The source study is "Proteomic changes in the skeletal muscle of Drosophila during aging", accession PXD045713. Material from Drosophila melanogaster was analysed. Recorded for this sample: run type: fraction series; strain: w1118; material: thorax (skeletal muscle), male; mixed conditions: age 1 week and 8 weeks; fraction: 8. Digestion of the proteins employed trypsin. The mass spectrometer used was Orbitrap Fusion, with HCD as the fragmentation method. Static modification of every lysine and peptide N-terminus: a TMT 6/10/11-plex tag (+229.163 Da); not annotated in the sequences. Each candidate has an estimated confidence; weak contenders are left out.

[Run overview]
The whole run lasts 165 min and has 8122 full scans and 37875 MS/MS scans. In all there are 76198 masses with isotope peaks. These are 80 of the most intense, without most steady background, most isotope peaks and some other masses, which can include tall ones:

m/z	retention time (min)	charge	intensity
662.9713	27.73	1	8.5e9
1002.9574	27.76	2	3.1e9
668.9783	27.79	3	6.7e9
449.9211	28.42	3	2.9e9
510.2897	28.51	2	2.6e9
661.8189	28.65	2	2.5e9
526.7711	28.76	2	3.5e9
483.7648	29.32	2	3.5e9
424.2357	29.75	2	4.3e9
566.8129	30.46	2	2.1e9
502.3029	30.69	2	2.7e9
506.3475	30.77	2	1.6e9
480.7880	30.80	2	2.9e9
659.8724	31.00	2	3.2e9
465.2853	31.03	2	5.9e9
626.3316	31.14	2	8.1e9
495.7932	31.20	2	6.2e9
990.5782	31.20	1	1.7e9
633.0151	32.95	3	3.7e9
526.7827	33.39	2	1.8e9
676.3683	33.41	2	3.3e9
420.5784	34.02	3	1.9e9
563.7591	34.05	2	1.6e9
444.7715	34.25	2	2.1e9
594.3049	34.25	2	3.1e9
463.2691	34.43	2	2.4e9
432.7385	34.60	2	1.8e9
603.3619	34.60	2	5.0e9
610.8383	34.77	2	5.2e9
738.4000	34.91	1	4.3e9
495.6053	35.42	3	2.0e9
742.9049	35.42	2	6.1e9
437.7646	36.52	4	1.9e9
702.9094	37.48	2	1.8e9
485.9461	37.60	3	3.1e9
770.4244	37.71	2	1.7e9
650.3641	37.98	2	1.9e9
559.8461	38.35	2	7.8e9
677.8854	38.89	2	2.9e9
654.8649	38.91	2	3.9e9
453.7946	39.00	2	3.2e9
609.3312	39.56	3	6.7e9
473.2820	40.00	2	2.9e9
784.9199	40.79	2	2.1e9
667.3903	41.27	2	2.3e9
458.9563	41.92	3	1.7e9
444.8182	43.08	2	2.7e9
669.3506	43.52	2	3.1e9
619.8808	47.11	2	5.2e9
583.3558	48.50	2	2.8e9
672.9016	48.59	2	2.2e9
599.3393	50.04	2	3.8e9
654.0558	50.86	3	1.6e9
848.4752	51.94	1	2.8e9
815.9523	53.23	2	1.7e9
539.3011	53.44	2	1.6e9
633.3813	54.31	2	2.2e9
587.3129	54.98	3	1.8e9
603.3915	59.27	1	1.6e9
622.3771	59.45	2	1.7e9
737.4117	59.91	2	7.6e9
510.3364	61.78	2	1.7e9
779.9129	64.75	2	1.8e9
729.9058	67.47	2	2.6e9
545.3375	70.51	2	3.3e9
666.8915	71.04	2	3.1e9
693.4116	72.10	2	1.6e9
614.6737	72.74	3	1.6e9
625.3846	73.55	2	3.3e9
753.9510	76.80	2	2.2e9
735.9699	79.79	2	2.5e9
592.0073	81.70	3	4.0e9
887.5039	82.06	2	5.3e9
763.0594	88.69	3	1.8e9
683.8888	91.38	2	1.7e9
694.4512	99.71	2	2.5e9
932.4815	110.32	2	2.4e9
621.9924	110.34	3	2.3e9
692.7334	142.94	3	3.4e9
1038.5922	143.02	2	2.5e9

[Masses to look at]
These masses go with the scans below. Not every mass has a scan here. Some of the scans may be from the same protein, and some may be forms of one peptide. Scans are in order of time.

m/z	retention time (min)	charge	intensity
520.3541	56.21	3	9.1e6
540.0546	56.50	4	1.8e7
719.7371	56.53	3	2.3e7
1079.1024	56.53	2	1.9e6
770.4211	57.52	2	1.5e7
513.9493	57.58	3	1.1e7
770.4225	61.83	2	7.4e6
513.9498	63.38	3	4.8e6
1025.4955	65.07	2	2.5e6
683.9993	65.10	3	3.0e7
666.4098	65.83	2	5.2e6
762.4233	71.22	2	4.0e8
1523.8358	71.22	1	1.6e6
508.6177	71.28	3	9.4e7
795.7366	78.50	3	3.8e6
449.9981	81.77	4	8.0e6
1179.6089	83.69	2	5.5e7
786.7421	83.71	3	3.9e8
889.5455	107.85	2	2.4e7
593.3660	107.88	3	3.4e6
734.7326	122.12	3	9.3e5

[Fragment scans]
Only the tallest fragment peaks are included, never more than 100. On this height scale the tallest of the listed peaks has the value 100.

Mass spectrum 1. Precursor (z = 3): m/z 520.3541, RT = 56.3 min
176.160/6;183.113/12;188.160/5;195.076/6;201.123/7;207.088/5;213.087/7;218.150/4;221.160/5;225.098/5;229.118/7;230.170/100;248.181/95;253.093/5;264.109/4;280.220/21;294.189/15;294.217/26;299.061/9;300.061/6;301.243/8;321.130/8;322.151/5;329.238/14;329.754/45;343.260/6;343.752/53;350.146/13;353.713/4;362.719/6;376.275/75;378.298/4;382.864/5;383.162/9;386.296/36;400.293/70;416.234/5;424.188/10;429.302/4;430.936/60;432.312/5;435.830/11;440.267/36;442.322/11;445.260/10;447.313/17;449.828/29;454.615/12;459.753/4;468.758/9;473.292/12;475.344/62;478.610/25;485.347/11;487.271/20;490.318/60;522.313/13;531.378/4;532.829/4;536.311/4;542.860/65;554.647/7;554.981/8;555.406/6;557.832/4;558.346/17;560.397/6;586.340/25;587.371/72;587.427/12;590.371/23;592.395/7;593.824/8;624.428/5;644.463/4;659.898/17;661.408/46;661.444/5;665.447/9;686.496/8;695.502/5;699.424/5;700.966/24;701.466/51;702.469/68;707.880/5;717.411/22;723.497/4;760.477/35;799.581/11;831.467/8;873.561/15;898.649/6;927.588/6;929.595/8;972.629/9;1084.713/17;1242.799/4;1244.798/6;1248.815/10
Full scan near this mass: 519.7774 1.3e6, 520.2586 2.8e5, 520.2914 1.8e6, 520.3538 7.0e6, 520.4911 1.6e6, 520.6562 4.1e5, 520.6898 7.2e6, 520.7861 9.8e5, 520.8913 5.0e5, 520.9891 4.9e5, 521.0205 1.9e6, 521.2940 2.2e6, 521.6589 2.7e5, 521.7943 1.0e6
Assignments:
  230.170 intact tag
  294.217 b1++
  343.752 b2++
  376.275 y1
  400.293 b3++
  449.828 b4++
  475.344 y2
  485.347 b5++
  542.860 b6++
  587.427 b1
  590.371 y3
  592.395 b7++
  661.408 y4
  686.496 b2
  760.477 y5
  799.581 b3
  873.561 y6
  898.649 b4
  972.629 y7
  1084.713 b6
Proposed peptides:
1. KVIVADVK	near certain, 99%
Source protein: Argininosuccinate synthase (Ass, O97069)

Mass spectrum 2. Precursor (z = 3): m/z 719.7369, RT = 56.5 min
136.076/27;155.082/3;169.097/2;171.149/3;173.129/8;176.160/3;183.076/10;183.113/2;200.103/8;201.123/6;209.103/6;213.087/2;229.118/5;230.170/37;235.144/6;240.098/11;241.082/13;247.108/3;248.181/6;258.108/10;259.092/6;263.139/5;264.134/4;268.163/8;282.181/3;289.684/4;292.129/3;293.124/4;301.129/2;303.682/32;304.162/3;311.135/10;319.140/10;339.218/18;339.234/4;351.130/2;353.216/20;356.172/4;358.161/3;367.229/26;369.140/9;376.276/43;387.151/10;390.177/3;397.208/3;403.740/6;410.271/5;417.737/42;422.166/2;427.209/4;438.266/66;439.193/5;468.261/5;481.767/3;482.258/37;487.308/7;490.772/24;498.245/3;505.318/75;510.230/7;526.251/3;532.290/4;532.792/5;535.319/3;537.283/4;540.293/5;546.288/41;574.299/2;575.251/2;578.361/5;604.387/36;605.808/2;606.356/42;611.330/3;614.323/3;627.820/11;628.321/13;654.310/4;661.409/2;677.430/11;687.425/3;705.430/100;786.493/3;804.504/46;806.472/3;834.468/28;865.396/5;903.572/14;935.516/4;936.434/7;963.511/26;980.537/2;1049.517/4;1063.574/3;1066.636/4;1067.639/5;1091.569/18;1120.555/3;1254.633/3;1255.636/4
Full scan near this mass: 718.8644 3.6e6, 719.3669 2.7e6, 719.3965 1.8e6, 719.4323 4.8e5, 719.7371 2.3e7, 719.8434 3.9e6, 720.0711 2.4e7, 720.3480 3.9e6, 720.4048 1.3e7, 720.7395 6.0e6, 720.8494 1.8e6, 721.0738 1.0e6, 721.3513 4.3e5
Assignments:
  136.076 imm. Y
  169.097 int. AP
  173.129 int. VT-CO
  183.113 int. VT-H2O
  201.123 int. VT
  229.118 int. VE
  230.170 intact tag
  235.144 int. YV-CO
  240.098 int. EQ-H2O
  241.082 int. EE-H2O
  258.108 int. EQ
  259.092 int. EE
  263.139 int. YV
  264.134 int. QY-CO
  268.163 b3++
  292.129 int. QY
  303.682 b4++
  339.234 a1
  353.216 b5++
  358.161 int. VEE
  367.229 b1
  369.140 int. EEQ-H2O
  376.276 y1
  387.151 int. EEQ
  397.208 int. PAVE
  410.271 a2
  417.737 b6++
  438.266 b2
  482.258 b7++
  487.308 y2-H2O
  505.318 y2
  526.251 int. PAVEE
  535.319 b3
  537.283 b8-H2O++
  546.288 b8++
  578.361 a4
  604.387 y3
  606.356 b4
  627.820 b9++
  628.321 b9++ 13C
  654.310 int. PAVEEQ
  677.430 a5
  687.425 y4-H2O
  705.430 b5
  786.493 y5-H2O
  804.504 y5
  806.472 a6
  834.468 b6
  903.572 y6
  935.516 a7
  963.511 b7
  1063.574 a8
  1066.636 y7
  1067.639 y7 13C
  1091.569 b8
  1254.633 b9
  1255.636 b9 13C
Proposed peptides:
1. HAPAVEEQYVVTVEK	near certain, 99%
Source protein: CAP, isoform R (CAP, Q966V0)

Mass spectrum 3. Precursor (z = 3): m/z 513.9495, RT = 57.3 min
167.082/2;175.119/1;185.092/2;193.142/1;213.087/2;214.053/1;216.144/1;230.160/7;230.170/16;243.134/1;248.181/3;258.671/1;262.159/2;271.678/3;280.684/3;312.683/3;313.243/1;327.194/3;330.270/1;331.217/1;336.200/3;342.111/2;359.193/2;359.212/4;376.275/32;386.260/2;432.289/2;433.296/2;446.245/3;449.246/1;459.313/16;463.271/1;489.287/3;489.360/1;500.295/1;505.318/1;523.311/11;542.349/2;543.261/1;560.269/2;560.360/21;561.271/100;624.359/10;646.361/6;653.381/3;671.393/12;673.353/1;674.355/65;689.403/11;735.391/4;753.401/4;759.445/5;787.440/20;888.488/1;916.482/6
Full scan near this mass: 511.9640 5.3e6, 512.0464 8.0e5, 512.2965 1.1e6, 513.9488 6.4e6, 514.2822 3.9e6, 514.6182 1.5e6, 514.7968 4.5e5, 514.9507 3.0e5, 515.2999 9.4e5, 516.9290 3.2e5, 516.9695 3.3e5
Assignments:
  230.160 y2-CH4SO++
  230.170 intact tag
  243.134 int. LE
  262.159 y2++
  280.684 y3-CH4SO++
  312.683 y3++
  327.194 y6+++
  331.217 a1
  359.212 b1
  376.275 y1
  446.245 b2
  459.313 y2-CH4SO
  523.311 y2
  543.261 b3-H2O
  560.360 y3-CH4SO
  561.271 b3
  624.359 y3
  646.361 a4
  674.355 b4
  689.403 y4-CH4SO
  735.391 y4-H2O
  753.401 y4
  759.445 a5
  787.440 b5
  888.488 a6
  916.482 b6
Proposed peptides:
1. ESDLLETM(+15.99)K	near certain, 99%
Source protein: Multifunctional fusion protein (P5CDh1, Q8T3P0)

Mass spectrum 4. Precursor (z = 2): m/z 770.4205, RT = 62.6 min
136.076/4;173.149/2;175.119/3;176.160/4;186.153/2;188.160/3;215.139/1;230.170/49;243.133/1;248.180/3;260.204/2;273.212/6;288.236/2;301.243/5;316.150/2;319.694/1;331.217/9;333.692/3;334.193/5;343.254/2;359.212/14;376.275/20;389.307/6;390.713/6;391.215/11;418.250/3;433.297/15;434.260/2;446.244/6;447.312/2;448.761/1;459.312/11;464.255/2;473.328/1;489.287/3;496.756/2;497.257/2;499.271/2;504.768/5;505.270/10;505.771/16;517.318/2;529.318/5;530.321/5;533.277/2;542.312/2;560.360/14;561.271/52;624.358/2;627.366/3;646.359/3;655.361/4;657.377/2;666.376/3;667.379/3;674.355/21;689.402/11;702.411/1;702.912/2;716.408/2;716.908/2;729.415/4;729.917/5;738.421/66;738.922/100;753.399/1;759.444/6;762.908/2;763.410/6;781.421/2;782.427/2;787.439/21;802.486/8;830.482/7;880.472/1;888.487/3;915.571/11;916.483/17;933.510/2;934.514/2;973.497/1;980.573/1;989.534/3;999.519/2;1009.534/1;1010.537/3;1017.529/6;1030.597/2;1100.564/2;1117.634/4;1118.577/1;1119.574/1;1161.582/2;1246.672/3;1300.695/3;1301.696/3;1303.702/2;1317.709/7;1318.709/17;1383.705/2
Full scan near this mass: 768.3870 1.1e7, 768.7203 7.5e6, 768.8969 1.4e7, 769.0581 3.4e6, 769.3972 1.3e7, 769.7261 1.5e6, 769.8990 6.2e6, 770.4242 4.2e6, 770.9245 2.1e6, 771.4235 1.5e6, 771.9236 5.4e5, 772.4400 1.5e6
The same neutral mass as scan 3, at another charge, but 5 min later. Shared peaks include that scan's b2, b3, b4, b5, b6, y1, y3 and y4.
Assignments:
  230.170 intact tag
  316.150 int. SDL
  331.217 a1
  359.212 b1
  376.275 y1
  418.250 a2
  446.244 b2
  459.312 y2-CH4SO
  533.277 a3
  560.360 y3-CH4SO
  561.271 b3
  624.358 y3
  646.359 a4
  674.355 b4
  689.402 y4-CH4SO
  738.421 p-CH4SO++
  738.922 p-CH4SO++ 13C
  753.399 y4
  759.444 a5
  787.439 b5
  802.486 y5-CH4SO
  888.487 a6
  915.571 y6-CH4SO
  916.483 b6
  989.534 a7
  999.519 b7-H2O
  1017.529 b7
  1030.597 y7-CH4SO
  1100.564 b8-CH4SO
  1117.634 y8-CH4SO
Proposed peptides:
1. ESDLLETM(+15.99)K	near certain, 99%
Source protein: Multifunctional fusion protein (P5CDh1, Q8T3P0)

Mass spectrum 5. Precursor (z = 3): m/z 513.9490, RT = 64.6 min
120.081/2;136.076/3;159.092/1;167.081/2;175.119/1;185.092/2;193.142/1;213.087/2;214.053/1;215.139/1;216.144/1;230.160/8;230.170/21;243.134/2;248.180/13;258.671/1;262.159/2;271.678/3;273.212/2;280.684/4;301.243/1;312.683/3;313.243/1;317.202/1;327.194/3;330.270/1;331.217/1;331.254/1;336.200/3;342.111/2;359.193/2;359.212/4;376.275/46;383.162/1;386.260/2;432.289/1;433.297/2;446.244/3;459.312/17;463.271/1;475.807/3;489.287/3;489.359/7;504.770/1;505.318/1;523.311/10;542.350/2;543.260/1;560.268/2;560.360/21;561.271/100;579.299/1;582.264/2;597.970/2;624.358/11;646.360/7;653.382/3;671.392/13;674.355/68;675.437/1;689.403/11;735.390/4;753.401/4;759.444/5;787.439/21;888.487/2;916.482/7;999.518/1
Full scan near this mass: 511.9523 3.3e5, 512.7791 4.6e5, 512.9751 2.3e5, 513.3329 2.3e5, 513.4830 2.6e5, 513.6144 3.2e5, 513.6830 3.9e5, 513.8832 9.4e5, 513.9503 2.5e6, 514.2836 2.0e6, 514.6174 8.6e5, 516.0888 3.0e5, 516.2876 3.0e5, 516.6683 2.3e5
Same neutral mass as scan 4, at another charge, but 2 min later. The peaks in common include that scan's b2, b3, b4, b5, b6, y1, y3 and y4.
Assignments:
  215.139 int. LE-CO
  230.160 y2-CH4SO++
  230.170 intact tag
  243.134 int. LE
  262.159 y2++
  280.684 y3-CH4SO++
  312.683 y3++
  327.194 y6+++
  331.217 a1
  359.212 b1
  376.275 y1
  446.244 b2
  459.312 y2-CH4SO
  523.311 y2
  543.260 b3-H2O
  560.360 y3-CH4SO
  561.271 b3
  624.358 y3
  646.360 a4
  674.355 b4
  689.403 y4-CH4SO
  735.390 y4-H2O
  753.401 y4
  759.444 a5
  787.439 b5
  888.487 a6
  916.482 b6
  999.518 b7-H2O
Proposed peptides:
1. ESDLLETM(+15.99)K	near certain, 99%
Source protein: Multifunctional fusion protein (P5CDh1, Q8T3P0)

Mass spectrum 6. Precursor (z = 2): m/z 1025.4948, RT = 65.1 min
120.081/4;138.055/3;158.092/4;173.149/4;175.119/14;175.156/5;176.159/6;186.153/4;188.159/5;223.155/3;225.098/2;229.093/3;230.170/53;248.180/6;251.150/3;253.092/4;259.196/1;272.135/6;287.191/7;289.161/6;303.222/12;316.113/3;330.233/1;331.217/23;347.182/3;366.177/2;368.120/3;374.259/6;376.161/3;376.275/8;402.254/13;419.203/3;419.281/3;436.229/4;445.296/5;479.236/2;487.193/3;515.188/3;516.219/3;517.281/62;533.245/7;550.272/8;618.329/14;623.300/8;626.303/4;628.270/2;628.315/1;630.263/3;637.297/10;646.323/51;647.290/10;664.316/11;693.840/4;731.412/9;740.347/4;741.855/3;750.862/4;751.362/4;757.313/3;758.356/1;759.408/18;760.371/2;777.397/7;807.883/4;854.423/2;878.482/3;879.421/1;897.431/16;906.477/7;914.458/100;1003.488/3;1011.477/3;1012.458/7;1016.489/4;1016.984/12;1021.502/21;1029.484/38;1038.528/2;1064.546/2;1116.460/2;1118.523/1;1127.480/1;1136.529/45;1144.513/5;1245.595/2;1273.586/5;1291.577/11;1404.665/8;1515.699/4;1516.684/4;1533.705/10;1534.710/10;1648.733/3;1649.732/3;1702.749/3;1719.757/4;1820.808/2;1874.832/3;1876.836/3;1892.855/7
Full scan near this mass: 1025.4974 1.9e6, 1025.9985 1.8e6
Assignments:
  120.081 imm. F
  158.092 y1-NH3
  175.119 y1
  223.155 int. HL-CO
  225.098 int. DH-CO
  229.093 int. NN
  230.170 intact tag
  251.150 int. HL
  253.092 int. DH
  272.135 y2-NH3
  289.161 y2
  303.222 a1
  316.113 int. ADE
  331.217 b1
  366.177 int. DHL
  368.120 int. DDH
  374.259 a2
  376.161 int. NNF
  402.254 b2
  419.203 y3-NH3
  436.229 y3
  479.236 int. HLNN
  515.188 int. FDDH
  517.281 b3
  533.245 y4-NH3
  550.272 y4
  618.329 a4
  628.315 b4-H2O
  637.297 b9++
  646.323 b4
  647.290 y5-NH3
  664.316 y5
  693.840 b10++
  731.412 a5
  741.855 b11-H2O++
  750.862 b11++
  751.362 b11++ 13C
  758.356 y12-H2O++
  759.408 b5
  760.371 y6-NH3
  777.397 y6
  807.883 b12++
  878.482 a6
  897.431 y7-NH3
  906.477 b6
  914.458 y7
  1003.488 b7-H2O
  1011.477 y8-H2O
  1012.458 y8-NH3
  1016.489 p-H2O++
  1016.984 p-NH3++
  1021.502 b7
  1029.484 y8
  1118.523 b8-H2O
  1127.480 y9-NH3
  1136.529 b8
  1144.513 y9
  1245.595 a9
  1273.586 b9
  1291.577 y10
  1404.665 y11
  1515.699 y12-H2O
  1516.684 y12-NH3
  1533.705 y12
  1534.710 y12 13C
  1648.733 y13
  1649.732 y13 13C
  1702.749 y14-NH3
  1719.757 y14
Proposed peptides:
1. TADEIFDDHLNNFNR	near certain, 99%
Source protein: Amphiphysin (Amph, Q7KLE5)

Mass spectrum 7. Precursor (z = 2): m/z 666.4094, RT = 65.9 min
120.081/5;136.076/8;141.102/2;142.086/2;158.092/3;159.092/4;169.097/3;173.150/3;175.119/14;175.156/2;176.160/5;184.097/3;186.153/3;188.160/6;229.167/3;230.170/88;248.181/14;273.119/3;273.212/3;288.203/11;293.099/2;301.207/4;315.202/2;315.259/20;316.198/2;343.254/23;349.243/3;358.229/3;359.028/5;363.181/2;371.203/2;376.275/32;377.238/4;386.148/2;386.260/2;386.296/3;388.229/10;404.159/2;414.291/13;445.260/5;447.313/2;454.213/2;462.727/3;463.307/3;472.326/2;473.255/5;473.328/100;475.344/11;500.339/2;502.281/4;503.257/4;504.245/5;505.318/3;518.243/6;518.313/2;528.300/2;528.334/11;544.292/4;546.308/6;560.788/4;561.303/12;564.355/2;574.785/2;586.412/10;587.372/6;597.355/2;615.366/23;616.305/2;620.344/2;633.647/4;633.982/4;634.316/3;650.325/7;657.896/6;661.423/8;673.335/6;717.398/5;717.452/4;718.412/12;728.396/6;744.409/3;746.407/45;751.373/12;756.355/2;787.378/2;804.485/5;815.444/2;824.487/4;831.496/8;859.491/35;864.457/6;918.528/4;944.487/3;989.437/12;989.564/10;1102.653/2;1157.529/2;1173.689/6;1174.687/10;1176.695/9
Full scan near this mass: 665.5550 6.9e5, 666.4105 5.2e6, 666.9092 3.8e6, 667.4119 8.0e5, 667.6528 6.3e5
Assignments:
  230.170 intact tag
  273.119 int. ANS
  315.259 a1
  343.254 b1
  376.275 y1
  386.296 a2
  404.159 int. ANSM
  414.291 b2
  473.328 y2
  500.339 a3
  528.334 b3
  586.412 y3
  587.372 a4
  597.355 b4-H2O
  615.366 b4
  657.896 p-NH3++
  717.452 y4
  718.412 a5
  728.396 b5-H2O
  746.407 b5
  804.485 y5
  831.496 a6
  859.491 b6
  918.528 y6
  989.564 y7
Proposed peptides:
1. IANSMIPK	near certain, 99%
Source protein: Protein YIPF (Dmel\CG4645, Q9VYI1)

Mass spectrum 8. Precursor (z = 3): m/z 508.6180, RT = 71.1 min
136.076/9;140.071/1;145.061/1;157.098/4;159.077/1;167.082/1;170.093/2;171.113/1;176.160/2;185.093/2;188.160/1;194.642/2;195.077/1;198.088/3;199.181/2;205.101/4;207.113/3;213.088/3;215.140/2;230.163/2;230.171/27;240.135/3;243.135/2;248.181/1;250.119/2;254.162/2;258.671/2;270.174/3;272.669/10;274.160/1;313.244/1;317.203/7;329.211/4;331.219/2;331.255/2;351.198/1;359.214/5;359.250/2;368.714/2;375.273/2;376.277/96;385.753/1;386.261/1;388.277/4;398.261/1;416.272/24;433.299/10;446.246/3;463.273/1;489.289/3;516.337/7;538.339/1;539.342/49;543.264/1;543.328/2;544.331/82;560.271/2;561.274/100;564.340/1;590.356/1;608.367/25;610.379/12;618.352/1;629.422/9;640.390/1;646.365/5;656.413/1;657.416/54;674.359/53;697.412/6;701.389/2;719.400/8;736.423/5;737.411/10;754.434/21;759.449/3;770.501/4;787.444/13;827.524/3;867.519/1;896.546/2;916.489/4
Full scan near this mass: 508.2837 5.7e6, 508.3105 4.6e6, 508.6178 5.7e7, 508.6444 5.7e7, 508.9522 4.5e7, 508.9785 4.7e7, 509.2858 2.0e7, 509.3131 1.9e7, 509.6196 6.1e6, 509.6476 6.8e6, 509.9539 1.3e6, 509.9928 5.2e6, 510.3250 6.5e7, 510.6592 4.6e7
Against scan 5, this peptide measures about 15.99 Da lighter. Shared peaks include that scan's b1, b2, b3, b4, b5, b6 and y1. Shifted by that mass, divided by the ion's charge: scan 5's y2++ to 254.162, y3 to 608.367, y4 to 737.411.
Assignments:
  215.140 int. LE-CO
  230.171 intact tag
  243.135 int. LE
  254.162 y2++
  331.219 a1
  359.214 b1
  359.250 y1-NH3
  376.277 y1
  446.246 b2
  543.264 b3-H2O
  561.274 b3
  590.356 y3-H2O
  608.367 y3
  646.365 a4
  674.359 b4
  719.400 y4-H2O
  737.411 y4
  759.449 a5
  787.444 b5
  916.489 b6
Proposed peptides:
1. ESDLLETMK	near certain, 99%
Source protein: Multifunctional fusion protein (P5CDh1, Q8T3P0)
Looks chimeric with: SVQLLGSAYK (3+, m/z 508.64): b2 416.272, y2 539.342, b3 544.331, y3 610.379, b4 657.416, y4 697.412, y5 754.434, b5 770.501, b6 827.524, y6 867.519

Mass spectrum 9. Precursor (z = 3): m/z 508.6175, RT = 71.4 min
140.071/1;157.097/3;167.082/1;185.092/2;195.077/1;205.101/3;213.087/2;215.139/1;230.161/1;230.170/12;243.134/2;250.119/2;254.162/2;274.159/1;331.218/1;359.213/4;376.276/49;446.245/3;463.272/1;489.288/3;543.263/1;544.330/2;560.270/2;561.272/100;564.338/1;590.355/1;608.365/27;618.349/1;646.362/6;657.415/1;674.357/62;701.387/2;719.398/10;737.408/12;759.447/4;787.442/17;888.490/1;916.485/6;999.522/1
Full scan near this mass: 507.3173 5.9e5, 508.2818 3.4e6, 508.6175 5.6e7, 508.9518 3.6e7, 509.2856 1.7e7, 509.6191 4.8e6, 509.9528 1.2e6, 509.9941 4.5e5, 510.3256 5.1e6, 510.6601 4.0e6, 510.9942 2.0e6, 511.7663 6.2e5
Same precursor as scan 8 and at about the same time. Recurring here: that scan's b3, b4, b5, b6, y1, y2++, y3 and y4.
Assignments:
  215.139 int. LE-CO
  230.170 intact tag
  243.134 int. LE
  254.162 y2++
  331.218 a1
  359.213 b1
  376.276 y1
  446.245 b2
  543.263 b3-H2O
  561.272 b3
  590.355 y3-H2O
  608.365 y3
  646.362 a4
  674.357 b4
  719.398 y4-H2O
  737.408 y4
  759.447 a5
  787.442 b5
  888.490 a6
  916.485 b6
  999.522 b7-H2O
Proposed peptides:
1. ESDLLETMK	near certain, 99%
Source protein: Multifunctional fusion protein (P5CDh1, Q8T3P0)

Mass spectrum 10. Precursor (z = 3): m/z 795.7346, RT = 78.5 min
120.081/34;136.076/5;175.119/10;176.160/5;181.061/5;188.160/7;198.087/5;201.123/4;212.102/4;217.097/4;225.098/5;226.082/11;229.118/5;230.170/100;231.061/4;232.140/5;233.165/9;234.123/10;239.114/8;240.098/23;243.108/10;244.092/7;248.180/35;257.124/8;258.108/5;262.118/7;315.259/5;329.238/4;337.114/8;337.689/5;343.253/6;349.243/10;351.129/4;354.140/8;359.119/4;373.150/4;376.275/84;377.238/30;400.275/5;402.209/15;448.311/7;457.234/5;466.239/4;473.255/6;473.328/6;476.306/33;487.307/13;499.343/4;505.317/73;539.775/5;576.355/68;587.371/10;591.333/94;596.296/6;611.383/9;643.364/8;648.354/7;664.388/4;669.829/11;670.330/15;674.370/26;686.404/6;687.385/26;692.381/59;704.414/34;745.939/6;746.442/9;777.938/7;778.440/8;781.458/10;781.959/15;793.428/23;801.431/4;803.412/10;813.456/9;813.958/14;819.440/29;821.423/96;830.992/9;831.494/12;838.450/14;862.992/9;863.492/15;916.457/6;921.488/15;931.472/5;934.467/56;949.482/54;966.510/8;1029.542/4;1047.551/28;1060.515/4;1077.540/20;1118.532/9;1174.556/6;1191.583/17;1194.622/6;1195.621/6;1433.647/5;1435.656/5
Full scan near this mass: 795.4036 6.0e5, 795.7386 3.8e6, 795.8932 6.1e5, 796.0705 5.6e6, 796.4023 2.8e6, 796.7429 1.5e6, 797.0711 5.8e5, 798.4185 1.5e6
Assignments:
  120.081 imm. F
  201.123 int. LD-CO
  229.118 int. LD
  230.170 intact tag
  231.061 int. DD
  234.123 int. NF-CO
  240.098 int. EQ-H2O
  243.108 int. QN
  244.092 int. DQ
  257.124 int. QQ
  258.108 int. EQ
  262.118 int. NF
  349.243 a1
  359.119 int. DDQ
  376.275 y1
  377.238 b1
  448.311 a2
  476.306 b2
  487.307 y2-H2O
  505.317 y2
  576.355 y3
  591.333 b3
  664.388 a4
  670.330 y15+++
  674.370 b4-H2O
  686.404 y4-H2O
  687.385 y4-NH3
  692.381 b4
  704.414 y4
  793.428 a5
  801.431 y5-H2O
  803.412 b5-H2O
  819.440 y5
  821.423 b5
  916.457 y6-H2O
  921.488 a6
  931.472 b6-H2O
  934.467 y6
  949.482 b6
  1029.542 y7-H2O
  1047.551 y7
  1060.515 b7-NH3
  1077.540 b7
  1174.556 b8-NH3
  1191.583 b8
  1194.622 y8
  1195.621 y8 13C
Proposed peptides:
1. FVDTEQQNFLDDQAEK	near certain, 99%
Source protein: LD27564p (Dmel\CG9986, Q9VAU6)

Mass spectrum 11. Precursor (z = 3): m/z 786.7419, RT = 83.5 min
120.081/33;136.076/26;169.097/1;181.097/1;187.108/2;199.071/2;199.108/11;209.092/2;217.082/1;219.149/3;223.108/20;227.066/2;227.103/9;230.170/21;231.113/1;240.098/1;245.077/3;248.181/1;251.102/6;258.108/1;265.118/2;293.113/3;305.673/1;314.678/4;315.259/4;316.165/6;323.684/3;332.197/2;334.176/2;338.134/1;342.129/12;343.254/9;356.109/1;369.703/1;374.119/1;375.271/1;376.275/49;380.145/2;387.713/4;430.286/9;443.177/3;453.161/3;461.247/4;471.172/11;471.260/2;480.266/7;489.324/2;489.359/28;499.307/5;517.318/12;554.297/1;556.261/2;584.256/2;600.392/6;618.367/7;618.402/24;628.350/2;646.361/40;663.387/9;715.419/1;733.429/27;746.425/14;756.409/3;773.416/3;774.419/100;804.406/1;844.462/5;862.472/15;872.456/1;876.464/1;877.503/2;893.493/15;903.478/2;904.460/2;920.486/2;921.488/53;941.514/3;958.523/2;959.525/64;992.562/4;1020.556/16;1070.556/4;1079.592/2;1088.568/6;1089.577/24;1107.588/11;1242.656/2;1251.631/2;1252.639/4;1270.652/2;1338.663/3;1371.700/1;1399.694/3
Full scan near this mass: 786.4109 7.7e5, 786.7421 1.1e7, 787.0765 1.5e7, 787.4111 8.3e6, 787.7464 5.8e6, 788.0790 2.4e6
Assignments:
  120.081 imm. F
  136.076 imm. Y
  169.097 int. VS-H2O
  187.108 int. VS
  199.071 int. SE-H2O
  199.108 int. EP-CO
  209.092 int. EP-H2O
  217.082 int. SE
  223.108 int. SY-CO
  227.066 int. ED-H2O
  227.103 int. EP
  230.170 intact tag
  240.098 int. EQ-H2O
  245.077 int. ED
  251.102 int. SY
  258.108 int. EQ
  265.118 int. YE-CO
  293.113 int. YE
  315.259 a1
  316.165 int. FVS-H2O
  334.176 int. FVS
  342.129 int. PED
  343.254 b1
  356.109 int. EDE-H2O
  374.119 int. EDE
  376.275 y1
  380.145 int. SYE
  430.286 b2
  471.172 int. EPED
  471.260 y6-H2O++
  480.266 y6++
  489.324 a3
  489.359 y2
  499.307 b3-H2O
  517.318 b3
  584.256 int. PEDEI
  600.392 y3-H2O
  618.367 a4
  618.402 y3
  628.350 b4-H2O
  646.361 b4
  715.419 y4-H2O
  733.429 y4
  746.425 a5
  756.409 b5-H2O
  774.419 b5
  844.462 y5-H2O
  862.472 y5
  893.493 a6
  903.478 b6-H2O
  904.460 b6-NH3
  921.488 b6
  941.514 y6-H2O
  959.525 y6
  992.562 a7
  1020.556 b7
  1070.556 y7-H2O
  1079.592 a8
  1088.568 y7
  1089.577 b8-H2O
  1107.588 b8
  1242.656 a9
  1251.631 y8
  1252.639 b9-H2O
  1270.652 b9
  1338.663 y9
  1371.700 a10
  1399.694 b10
Proposed peptides:
1. LSSEQFVSYEPEDEIK	near certain, 99%
Source protein: glutathione transferase (GstS1, A0A0B4KFT5)

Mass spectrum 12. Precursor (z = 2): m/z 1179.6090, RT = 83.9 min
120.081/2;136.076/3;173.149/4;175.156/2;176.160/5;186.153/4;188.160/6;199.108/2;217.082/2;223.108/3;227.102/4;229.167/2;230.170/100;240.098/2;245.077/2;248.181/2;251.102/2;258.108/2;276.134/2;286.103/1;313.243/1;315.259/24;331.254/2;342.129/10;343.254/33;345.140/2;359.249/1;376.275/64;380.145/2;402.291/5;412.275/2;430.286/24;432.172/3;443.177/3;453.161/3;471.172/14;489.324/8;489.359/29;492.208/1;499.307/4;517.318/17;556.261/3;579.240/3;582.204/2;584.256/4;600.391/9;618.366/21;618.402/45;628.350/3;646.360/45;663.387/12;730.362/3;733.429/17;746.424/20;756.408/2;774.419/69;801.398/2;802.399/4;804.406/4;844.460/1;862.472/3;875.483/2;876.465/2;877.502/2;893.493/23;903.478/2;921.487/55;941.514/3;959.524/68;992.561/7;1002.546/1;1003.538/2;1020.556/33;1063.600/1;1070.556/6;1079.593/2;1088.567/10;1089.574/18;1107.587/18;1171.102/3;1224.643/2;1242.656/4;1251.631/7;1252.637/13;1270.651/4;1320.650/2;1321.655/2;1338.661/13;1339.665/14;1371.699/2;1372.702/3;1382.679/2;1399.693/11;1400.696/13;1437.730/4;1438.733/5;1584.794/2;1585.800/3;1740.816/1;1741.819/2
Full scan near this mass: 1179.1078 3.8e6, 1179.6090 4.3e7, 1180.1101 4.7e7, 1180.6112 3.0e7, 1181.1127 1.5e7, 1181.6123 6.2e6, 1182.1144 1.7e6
Same neutral mass as scan 11, in a different charge state and at about the same time. Recurring here: scan 11's y2, y3, y4, y5, y6, y7, y8 and y9.
Assignments:
  120.081 imm. F
  136.076 imm. Y
  199.108 int. EP-CO
  217.082 int. SE
  223.108 int. SY-CO
  227.102 int. EP
  230.170 intact tag
  240.098 int. EQ-H2O
  245.077 int. ED
  251.102 int. SY
  258.108 int. EQ
  276.134 int. QF
  315.259 a1
  342.129 int. PED
  343.254 b1
  345.140 int. SEQ
  359.249 y1-NH3
  376.275 y1
  380.145 int. SYE
  402.291 a2
  412.275 b2-H2O
  430.286 b2
  432.172 int. SSEQ
  471.172 int. EPED
  489.324 a3
  489.359 y2
  492.208 int. SEQF
  499.307 b3-H2O
  517.318 b3
  584.256 int. PEDEI
  600.391 y3-H2O
  618.366 a4
  618.402 y3
  628.350 b4-H2O
  646.360 b4
  733.429 y4
  746.424 a5
  756.408 b5-H2O
  774.419 b5
  844.460 y5-H2O
  862.472 y5
  893.493 a6
  903.478 b6-H2O
  921.487 b6
  941.514 y6-H2O
  959.524 y6
  992.561 a7
  1002.546 b7-H2O
  1003.538 b7-NH3
  1020.556 b7
  1070.556 y7-H2O
  1079.593 a8
  1088.567 y7
  1089.574 b8-H2O
  1107.587 b8
  1171.102 p-NH3++
  1242.656 a9
  1251.631 y8
  1252.637 b9-H2O
  1270.651 b9
  1320.650 y9-H2O
  1321.655 y9-H2O 13C
  1338.661 y9
  1339.665 y9 13C
  1371.699 a10
  1372.702 a10 13C
  1382.679 b10-NH3
  1399.693 b10
  1400.696 b10 13C
  1437.730 y10
  1438.733 y10 13C
  1584.794 y11
  1585.800 y11 13C
  1740.816 b13
  1741.819 b13 13C
Proposed peptides:
1. LSSEQFVSYEPEDEIK	near certain, 99%
Source protein: glutathione transferase (GstS1, A0A0B4KFT5)

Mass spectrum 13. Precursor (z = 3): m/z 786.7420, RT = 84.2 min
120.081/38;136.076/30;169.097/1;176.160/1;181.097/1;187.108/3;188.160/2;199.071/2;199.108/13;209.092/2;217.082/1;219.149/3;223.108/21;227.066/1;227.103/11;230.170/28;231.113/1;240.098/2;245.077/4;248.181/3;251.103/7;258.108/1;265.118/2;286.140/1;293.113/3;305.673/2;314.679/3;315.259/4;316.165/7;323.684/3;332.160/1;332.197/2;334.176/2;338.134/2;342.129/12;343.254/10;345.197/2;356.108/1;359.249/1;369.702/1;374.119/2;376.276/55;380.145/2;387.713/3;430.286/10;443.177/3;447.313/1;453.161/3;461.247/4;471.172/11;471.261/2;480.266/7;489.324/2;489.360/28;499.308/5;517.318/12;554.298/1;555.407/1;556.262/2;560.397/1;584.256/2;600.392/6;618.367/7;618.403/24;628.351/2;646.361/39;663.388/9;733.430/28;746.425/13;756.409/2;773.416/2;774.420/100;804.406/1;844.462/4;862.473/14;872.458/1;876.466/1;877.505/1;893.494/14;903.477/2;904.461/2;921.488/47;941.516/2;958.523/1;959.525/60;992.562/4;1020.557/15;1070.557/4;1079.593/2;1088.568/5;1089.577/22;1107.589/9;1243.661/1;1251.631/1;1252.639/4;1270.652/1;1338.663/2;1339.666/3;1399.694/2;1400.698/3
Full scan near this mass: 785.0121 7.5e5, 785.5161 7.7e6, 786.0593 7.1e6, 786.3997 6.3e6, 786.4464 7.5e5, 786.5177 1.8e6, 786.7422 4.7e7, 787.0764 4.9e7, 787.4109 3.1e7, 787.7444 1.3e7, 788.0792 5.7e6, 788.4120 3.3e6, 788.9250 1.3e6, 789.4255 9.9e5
Same precursor as scan 11. The peaks in common include that scan's y3, y4, y5, y6, y6++, y7, y8 and y9.
Assignments:
  120.081 imm. F
  136.076 imm. Y
  169.097 int. VS-H2O
  187.108 int. VS
  199.071 int. SE-H2O
  199.108 int. EP-CO
  209.092 int. EP-H2O
  217.082 int. SE
  223.108 int. SY-CO
  227.066 int. ED-H2O
  227.103 int. EP
  230.170 intact tag
  240.098 int. EQ-H2O
  245.077 int. ED
  251.103 int. SY
  258.108 int. EQ
  265.118 int. YE-CO
  293.113 int. YE
  315.259 a1
  316.165 int. FVS-H2O
  334.176 int. FVS
  342.129 int. PED
  343.254 b1
  356.108 int. EDE-H2O
  359.249 y1-NH3
  374.119 int. EDE
  376.276 y1
  380.145 int. SYE
  430.286 b2
  471.172 int. EPED
  471.261 y6-H2O++
  480.266 y6++
  489.324 a3
  489.360 y2
  499.308 b3-H2O
  517.318 b3
  584.256 int. PEDEI
  600.392 y3-H2O
  618.367 a4
  618.403 y3
  628.351 b4-H2O
  646.361 b4
  733.430 y4
  746.425 a5
  756.409 b5-H2O
  774.420 b5
  844.462 y5-H2O
  862.473 y5
  893.494 a6
  903.477 b6-H2O
  904.461 b6-NH3
  921.488 b6
  941.516 y6-H2O
  959.525 y6
  992.562 a7
  1020.557 b7
  1070.557 y7-H2O
  1079.593 a8
  1088.568 y7
  1089.577 b8-H2O
  1107.589 b8
  1251.631 y8
  1252.639 b9-H2O
  1270.652 b9
  1338.663 y9
  1339.666 y9 13C
  1399.694 b10
  1400.698 b10 13C
Proposed peptides:
1. LSSEQFVSYEPEDEIK	near certain, 99%
Source protein: glutathione transferase (GstS1, A0A0B4KFT5)

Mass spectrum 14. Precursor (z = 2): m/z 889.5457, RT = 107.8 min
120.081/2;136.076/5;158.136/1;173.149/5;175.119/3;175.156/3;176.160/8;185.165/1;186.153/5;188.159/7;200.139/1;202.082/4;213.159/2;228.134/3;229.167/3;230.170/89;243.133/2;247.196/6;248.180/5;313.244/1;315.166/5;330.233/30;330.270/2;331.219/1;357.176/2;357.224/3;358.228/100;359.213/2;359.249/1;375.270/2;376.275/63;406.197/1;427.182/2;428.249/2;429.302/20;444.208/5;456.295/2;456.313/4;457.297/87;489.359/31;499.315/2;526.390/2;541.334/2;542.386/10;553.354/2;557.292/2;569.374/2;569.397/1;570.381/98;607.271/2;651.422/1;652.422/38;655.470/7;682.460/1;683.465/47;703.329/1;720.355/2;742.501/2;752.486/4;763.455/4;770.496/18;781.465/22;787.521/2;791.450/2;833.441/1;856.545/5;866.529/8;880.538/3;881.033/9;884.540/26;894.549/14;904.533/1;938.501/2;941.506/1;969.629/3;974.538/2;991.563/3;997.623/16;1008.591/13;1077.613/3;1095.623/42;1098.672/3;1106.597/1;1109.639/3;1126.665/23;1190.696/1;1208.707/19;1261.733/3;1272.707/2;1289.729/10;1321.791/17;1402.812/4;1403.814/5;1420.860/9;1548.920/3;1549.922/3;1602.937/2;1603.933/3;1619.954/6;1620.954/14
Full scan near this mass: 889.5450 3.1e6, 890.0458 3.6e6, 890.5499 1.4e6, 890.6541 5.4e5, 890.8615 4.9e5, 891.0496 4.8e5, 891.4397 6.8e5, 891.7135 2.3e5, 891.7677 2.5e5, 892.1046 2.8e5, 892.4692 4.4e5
Assignments:
  136.076 imm. Y
  185.165 int. VL-CO
  200.139 int. NL-CO
  202.082 int. SN
  213.159 int. VL
  228.134 int. NL
  230.170 intact tag
  243.133 int. LE
  315.166 int. ISN
  330.233 a1
  357.176 int. NLE
  358.228 b1
  359.249 y1-NH3
  376.275 y1
  406.197 int. LEY
  428.249 int. LISN
  429.302 a2
  444.208 int. SNLE
  457.297 b2
  489.359 y2
  542.386 a3
  553.354 b3-NH3
  570.381 b3
  652.422 y3
  655.470 a4
  683.465 b4
  742.501 a5
  752.486 b5-H2O
  763.455 y4-H2O
  770.496 b5
  781.465 y4
  856.545 a6
  866.529 b6-H2O
  880.538 p-H2O++
  881.033 p-NH3++
  884.540 b6
  894.549 y5
  969.629 a7
  991.563 y6-NH3
  997.623 b7
  1008.591 y6
  1077.613 y7-H2O
  1095.623 y7
  1098.672 a8
  1109.639 b8-NH3
  1126.665 b8
  1190.696 y8-H2O
  1208.707 y8
  1261.733 a9
  1272.707 b9-NH3
  1289.729 b9
  1321.791 y9
  1402.812 b10
  1403.814 b10 13C
  1420.860 y10
Proposed peptides:
1. QVLISNLEYLK	near certain, 99%
Source protein: leucine--tRNA ligase (LeuRS, Q8MRF8)

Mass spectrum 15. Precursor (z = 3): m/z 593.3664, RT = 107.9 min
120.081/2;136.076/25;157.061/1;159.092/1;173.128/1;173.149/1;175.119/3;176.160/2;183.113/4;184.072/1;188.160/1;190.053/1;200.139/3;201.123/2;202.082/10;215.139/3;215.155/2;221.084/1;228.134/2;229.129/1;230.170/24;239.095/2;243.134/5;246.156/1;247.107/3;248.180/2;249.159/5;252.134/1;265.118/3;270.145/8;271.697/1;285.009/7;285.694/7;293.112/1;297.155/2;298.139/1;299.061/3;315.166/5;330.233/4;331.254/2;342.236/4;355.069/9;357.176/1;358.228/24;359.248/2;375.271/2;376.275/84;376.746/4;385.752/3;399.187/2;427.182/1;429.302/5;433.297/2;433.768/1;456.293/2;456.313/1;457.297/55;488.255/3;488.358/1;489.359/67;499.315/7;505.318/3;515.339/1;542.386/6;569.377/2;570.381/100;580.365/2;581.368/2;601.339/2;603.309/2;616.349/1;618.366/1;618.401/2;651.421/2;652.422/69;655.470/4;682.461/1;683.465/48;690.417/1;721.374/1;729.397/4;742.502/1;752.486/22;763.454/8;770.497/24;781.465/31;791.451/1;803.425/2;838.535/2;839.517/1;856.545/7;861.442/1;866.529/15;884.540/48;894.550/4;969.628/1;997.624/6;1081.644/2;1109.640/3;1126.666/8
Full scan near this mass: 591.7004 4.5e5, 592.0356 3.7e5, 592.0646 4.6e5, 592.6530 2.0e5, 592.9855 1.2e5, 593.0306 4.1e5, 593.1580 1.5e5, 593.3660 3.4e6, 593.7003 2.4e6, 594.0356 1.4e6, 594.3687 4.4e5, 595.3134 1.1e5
Same neutral mass as scan 14, in a different charge state and at about the same time. Recurring here: scan 14's b6, b7, b8, y1, y2, y3, y4 and y5.
Assignments:
  136.076 imm. Y
  173.128 int. IS-CO
  183.113 int. IS-H2O
  184.072 int. SN-H2O
  200.139 int. NL-CO
  201.123 int. IS
  202.082 int. SN
  215.139 int. LE-CO
  228.134 int. NL
  230.170 intact tag
  243.134 int. LE
  265.118 int. EY-CO
  293.112 int. EY
  297.155 int. ISN-H2O
  315.166 int. ISN
  330.233 a1
  357.176 int. NLE
  358.228 b1
  359.248 y1-NH3
  376.275 y1
  429.302 a2
  457.297 b2
  489.359 y2
  542.386 a3
  570.381 b3
  652.422 y3
  655.470 a4
  683.465 b4
  742.502 a5
  752.486 b5-H2O
  763.454 y4-H2O
  770.497 b5
  781.465 y4
  856.545 a6
  866.529 b6-H2O
  884.540 b6
  894.550 y5
  969.628 a7
  997.624 b7
  1109.640 b8-NH3
  1126.666 b8
Proposed peptides:
1. QVLISNLEYLK	near certain, 99%
Source protein: leucine--tRNA ligase (LeuRS, Q8MRF8)

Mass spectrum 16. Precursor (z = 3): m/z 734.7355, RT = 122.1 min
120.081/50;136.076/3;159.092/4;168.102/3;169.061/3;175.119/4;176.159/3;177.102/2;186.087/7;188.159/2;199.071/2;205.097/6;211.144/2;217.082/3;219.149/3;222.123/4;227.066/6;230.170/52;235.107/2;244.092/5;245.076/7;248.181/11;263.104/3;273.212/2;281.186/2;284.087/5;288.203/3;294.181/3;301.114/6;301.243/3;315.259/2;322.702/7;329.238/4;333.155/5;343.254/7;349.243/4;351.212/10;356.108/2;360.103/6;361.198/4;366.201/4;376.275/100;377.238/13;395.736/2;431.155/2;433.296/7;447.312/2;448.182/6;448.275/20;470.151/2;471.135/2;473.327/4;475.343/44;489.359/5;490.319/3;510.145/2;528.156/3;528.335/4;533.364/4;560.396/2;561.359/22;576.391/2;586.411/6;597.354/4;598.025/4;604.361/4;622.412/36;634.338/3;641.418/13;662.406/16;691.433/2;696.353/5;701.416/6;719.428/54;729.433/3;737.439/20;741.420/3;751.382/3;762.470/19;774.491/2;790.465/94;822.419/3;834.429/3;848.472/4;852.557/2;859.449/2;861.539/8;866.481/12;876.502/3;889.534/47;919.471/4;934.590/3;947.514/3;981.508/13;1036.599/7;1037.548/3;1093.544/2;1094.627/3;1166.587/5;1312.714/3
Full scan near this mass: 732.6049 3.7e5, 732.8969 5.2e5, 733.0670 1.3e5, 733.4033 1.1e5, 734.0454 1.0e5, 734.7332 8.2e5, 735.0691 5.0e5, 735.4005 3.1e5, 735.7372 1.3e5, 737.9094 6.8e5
Assignments:
  120.081 imm. F
  177.102 int. FG-CO
  186.087 int. GQ
  205.097 int. FG
  217.082 int. DE-CO
  227.066 int. DE-H2O
  230.170 intact tag
  235.107 int. DF-CO
  244.092 int. QD
  245.076 int. DE
  263.104 int. DF
  301.114 int. GQD
  333.155 int. FGQ
  349.243 a1
  360.103 int. DED
  376.275 y1
  377.238 b1
  448.182 int. FGQD
  448.275 b2
  475.343 y2
  533.364 a3
  561.359 b3
  622.412 y3
  662.406 b4
  691.433 a5
  701.416 b5-H2O
  719.428 b5
  737.439 y4
  762.470 a6
  790.465 b6
  848.472 y5-H2O
  861.539 a7
  866.481 y5
  889.534 b7
  981.508 y6
  1036.599 b8
  1166.587 y8
Proposed peptides:
1. FALTGAVFGQDEDFVK	near certain, 99%
Source protein: Multifunctional fusion protein (P5CDh1, Q8T3P0)

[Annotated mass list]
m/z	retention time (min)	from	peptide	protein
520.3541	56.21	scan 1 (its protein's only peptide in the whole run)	KVIVADVK	Ass (rests on one peptide)
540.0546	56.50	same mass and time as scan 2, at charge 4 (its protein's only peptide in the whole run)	HAPAVEEQYVVTVEK	CAP (rests on one peptide)
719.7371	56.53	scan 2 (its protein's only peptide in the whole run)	HAPAVEEQYVVTVEK	CAP (rests on one peptide)
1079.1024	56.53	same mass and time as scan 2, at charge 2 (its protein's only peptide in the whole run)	HAPAVEEQYVVTVEK	CAP (rests on one peptide)
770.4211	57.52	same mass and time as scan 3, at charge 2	ESDLLETM(+15.99)K	P5CDh1
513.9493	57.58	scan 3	ESDLLETM(+15.99)K	P5CDh1
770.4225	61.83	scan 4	ESDLLETM(+15.99)K	P5CDh1
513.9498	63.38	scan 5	ESDLLETM(+15.99)K	P5CDh1
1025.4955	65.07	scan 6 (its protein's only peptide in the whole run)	TADEIFDDHLNNFNR	Amph (rests on one peptide)
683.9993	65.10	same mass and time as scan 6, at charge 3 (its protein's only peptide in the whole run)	TADEIFDDHLNNFNR	Amph (rests on one peptide)
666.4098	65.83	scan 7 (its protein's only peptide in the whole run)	IANSMIPK	Protein YIPF (Q9VYI1) (rests on one peptide)
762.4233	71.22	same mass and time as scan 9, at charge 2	ESDLLETMK	P5CDh1
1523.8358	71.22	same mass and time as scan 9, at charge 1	ESDLLETMK	P5CDh1
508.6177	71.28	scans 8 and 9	ESDLLETMK	P5CDh1
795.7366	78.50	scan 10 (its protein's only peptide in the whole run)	FVDTEQQNFLDDQAEK	LD27564p (Q9VAU6) (rests on one peptide)
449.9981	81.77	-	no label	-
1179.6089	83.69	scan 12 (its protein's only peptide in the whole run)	LSSEQFVSYEPEDEIK	GstS1 (rests on one peptide)
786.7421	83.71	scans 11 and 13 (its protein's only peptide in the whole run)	LSSEQFVSYEPEDEIK	GstS1 (rests on one peptide)
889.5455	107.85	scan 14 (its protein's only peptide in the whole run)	QVLISNLEYLK	LeuRS (rests on one peptide)
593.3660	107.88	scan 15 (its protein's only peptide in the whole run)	QVLISNLEYLK	LeuRS (rests on one peptide)
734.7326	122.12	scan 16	FALTGAVFGQDEDFVK	P5CDh1

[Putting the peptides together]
- Scans 3, 4, 5, 8, 9 and 16: 2 peptides of Multifunctional fusion protein (P5CDh1, Q8T3P0). These scans cover residues 470-478 and 486-501 of its 574 residues.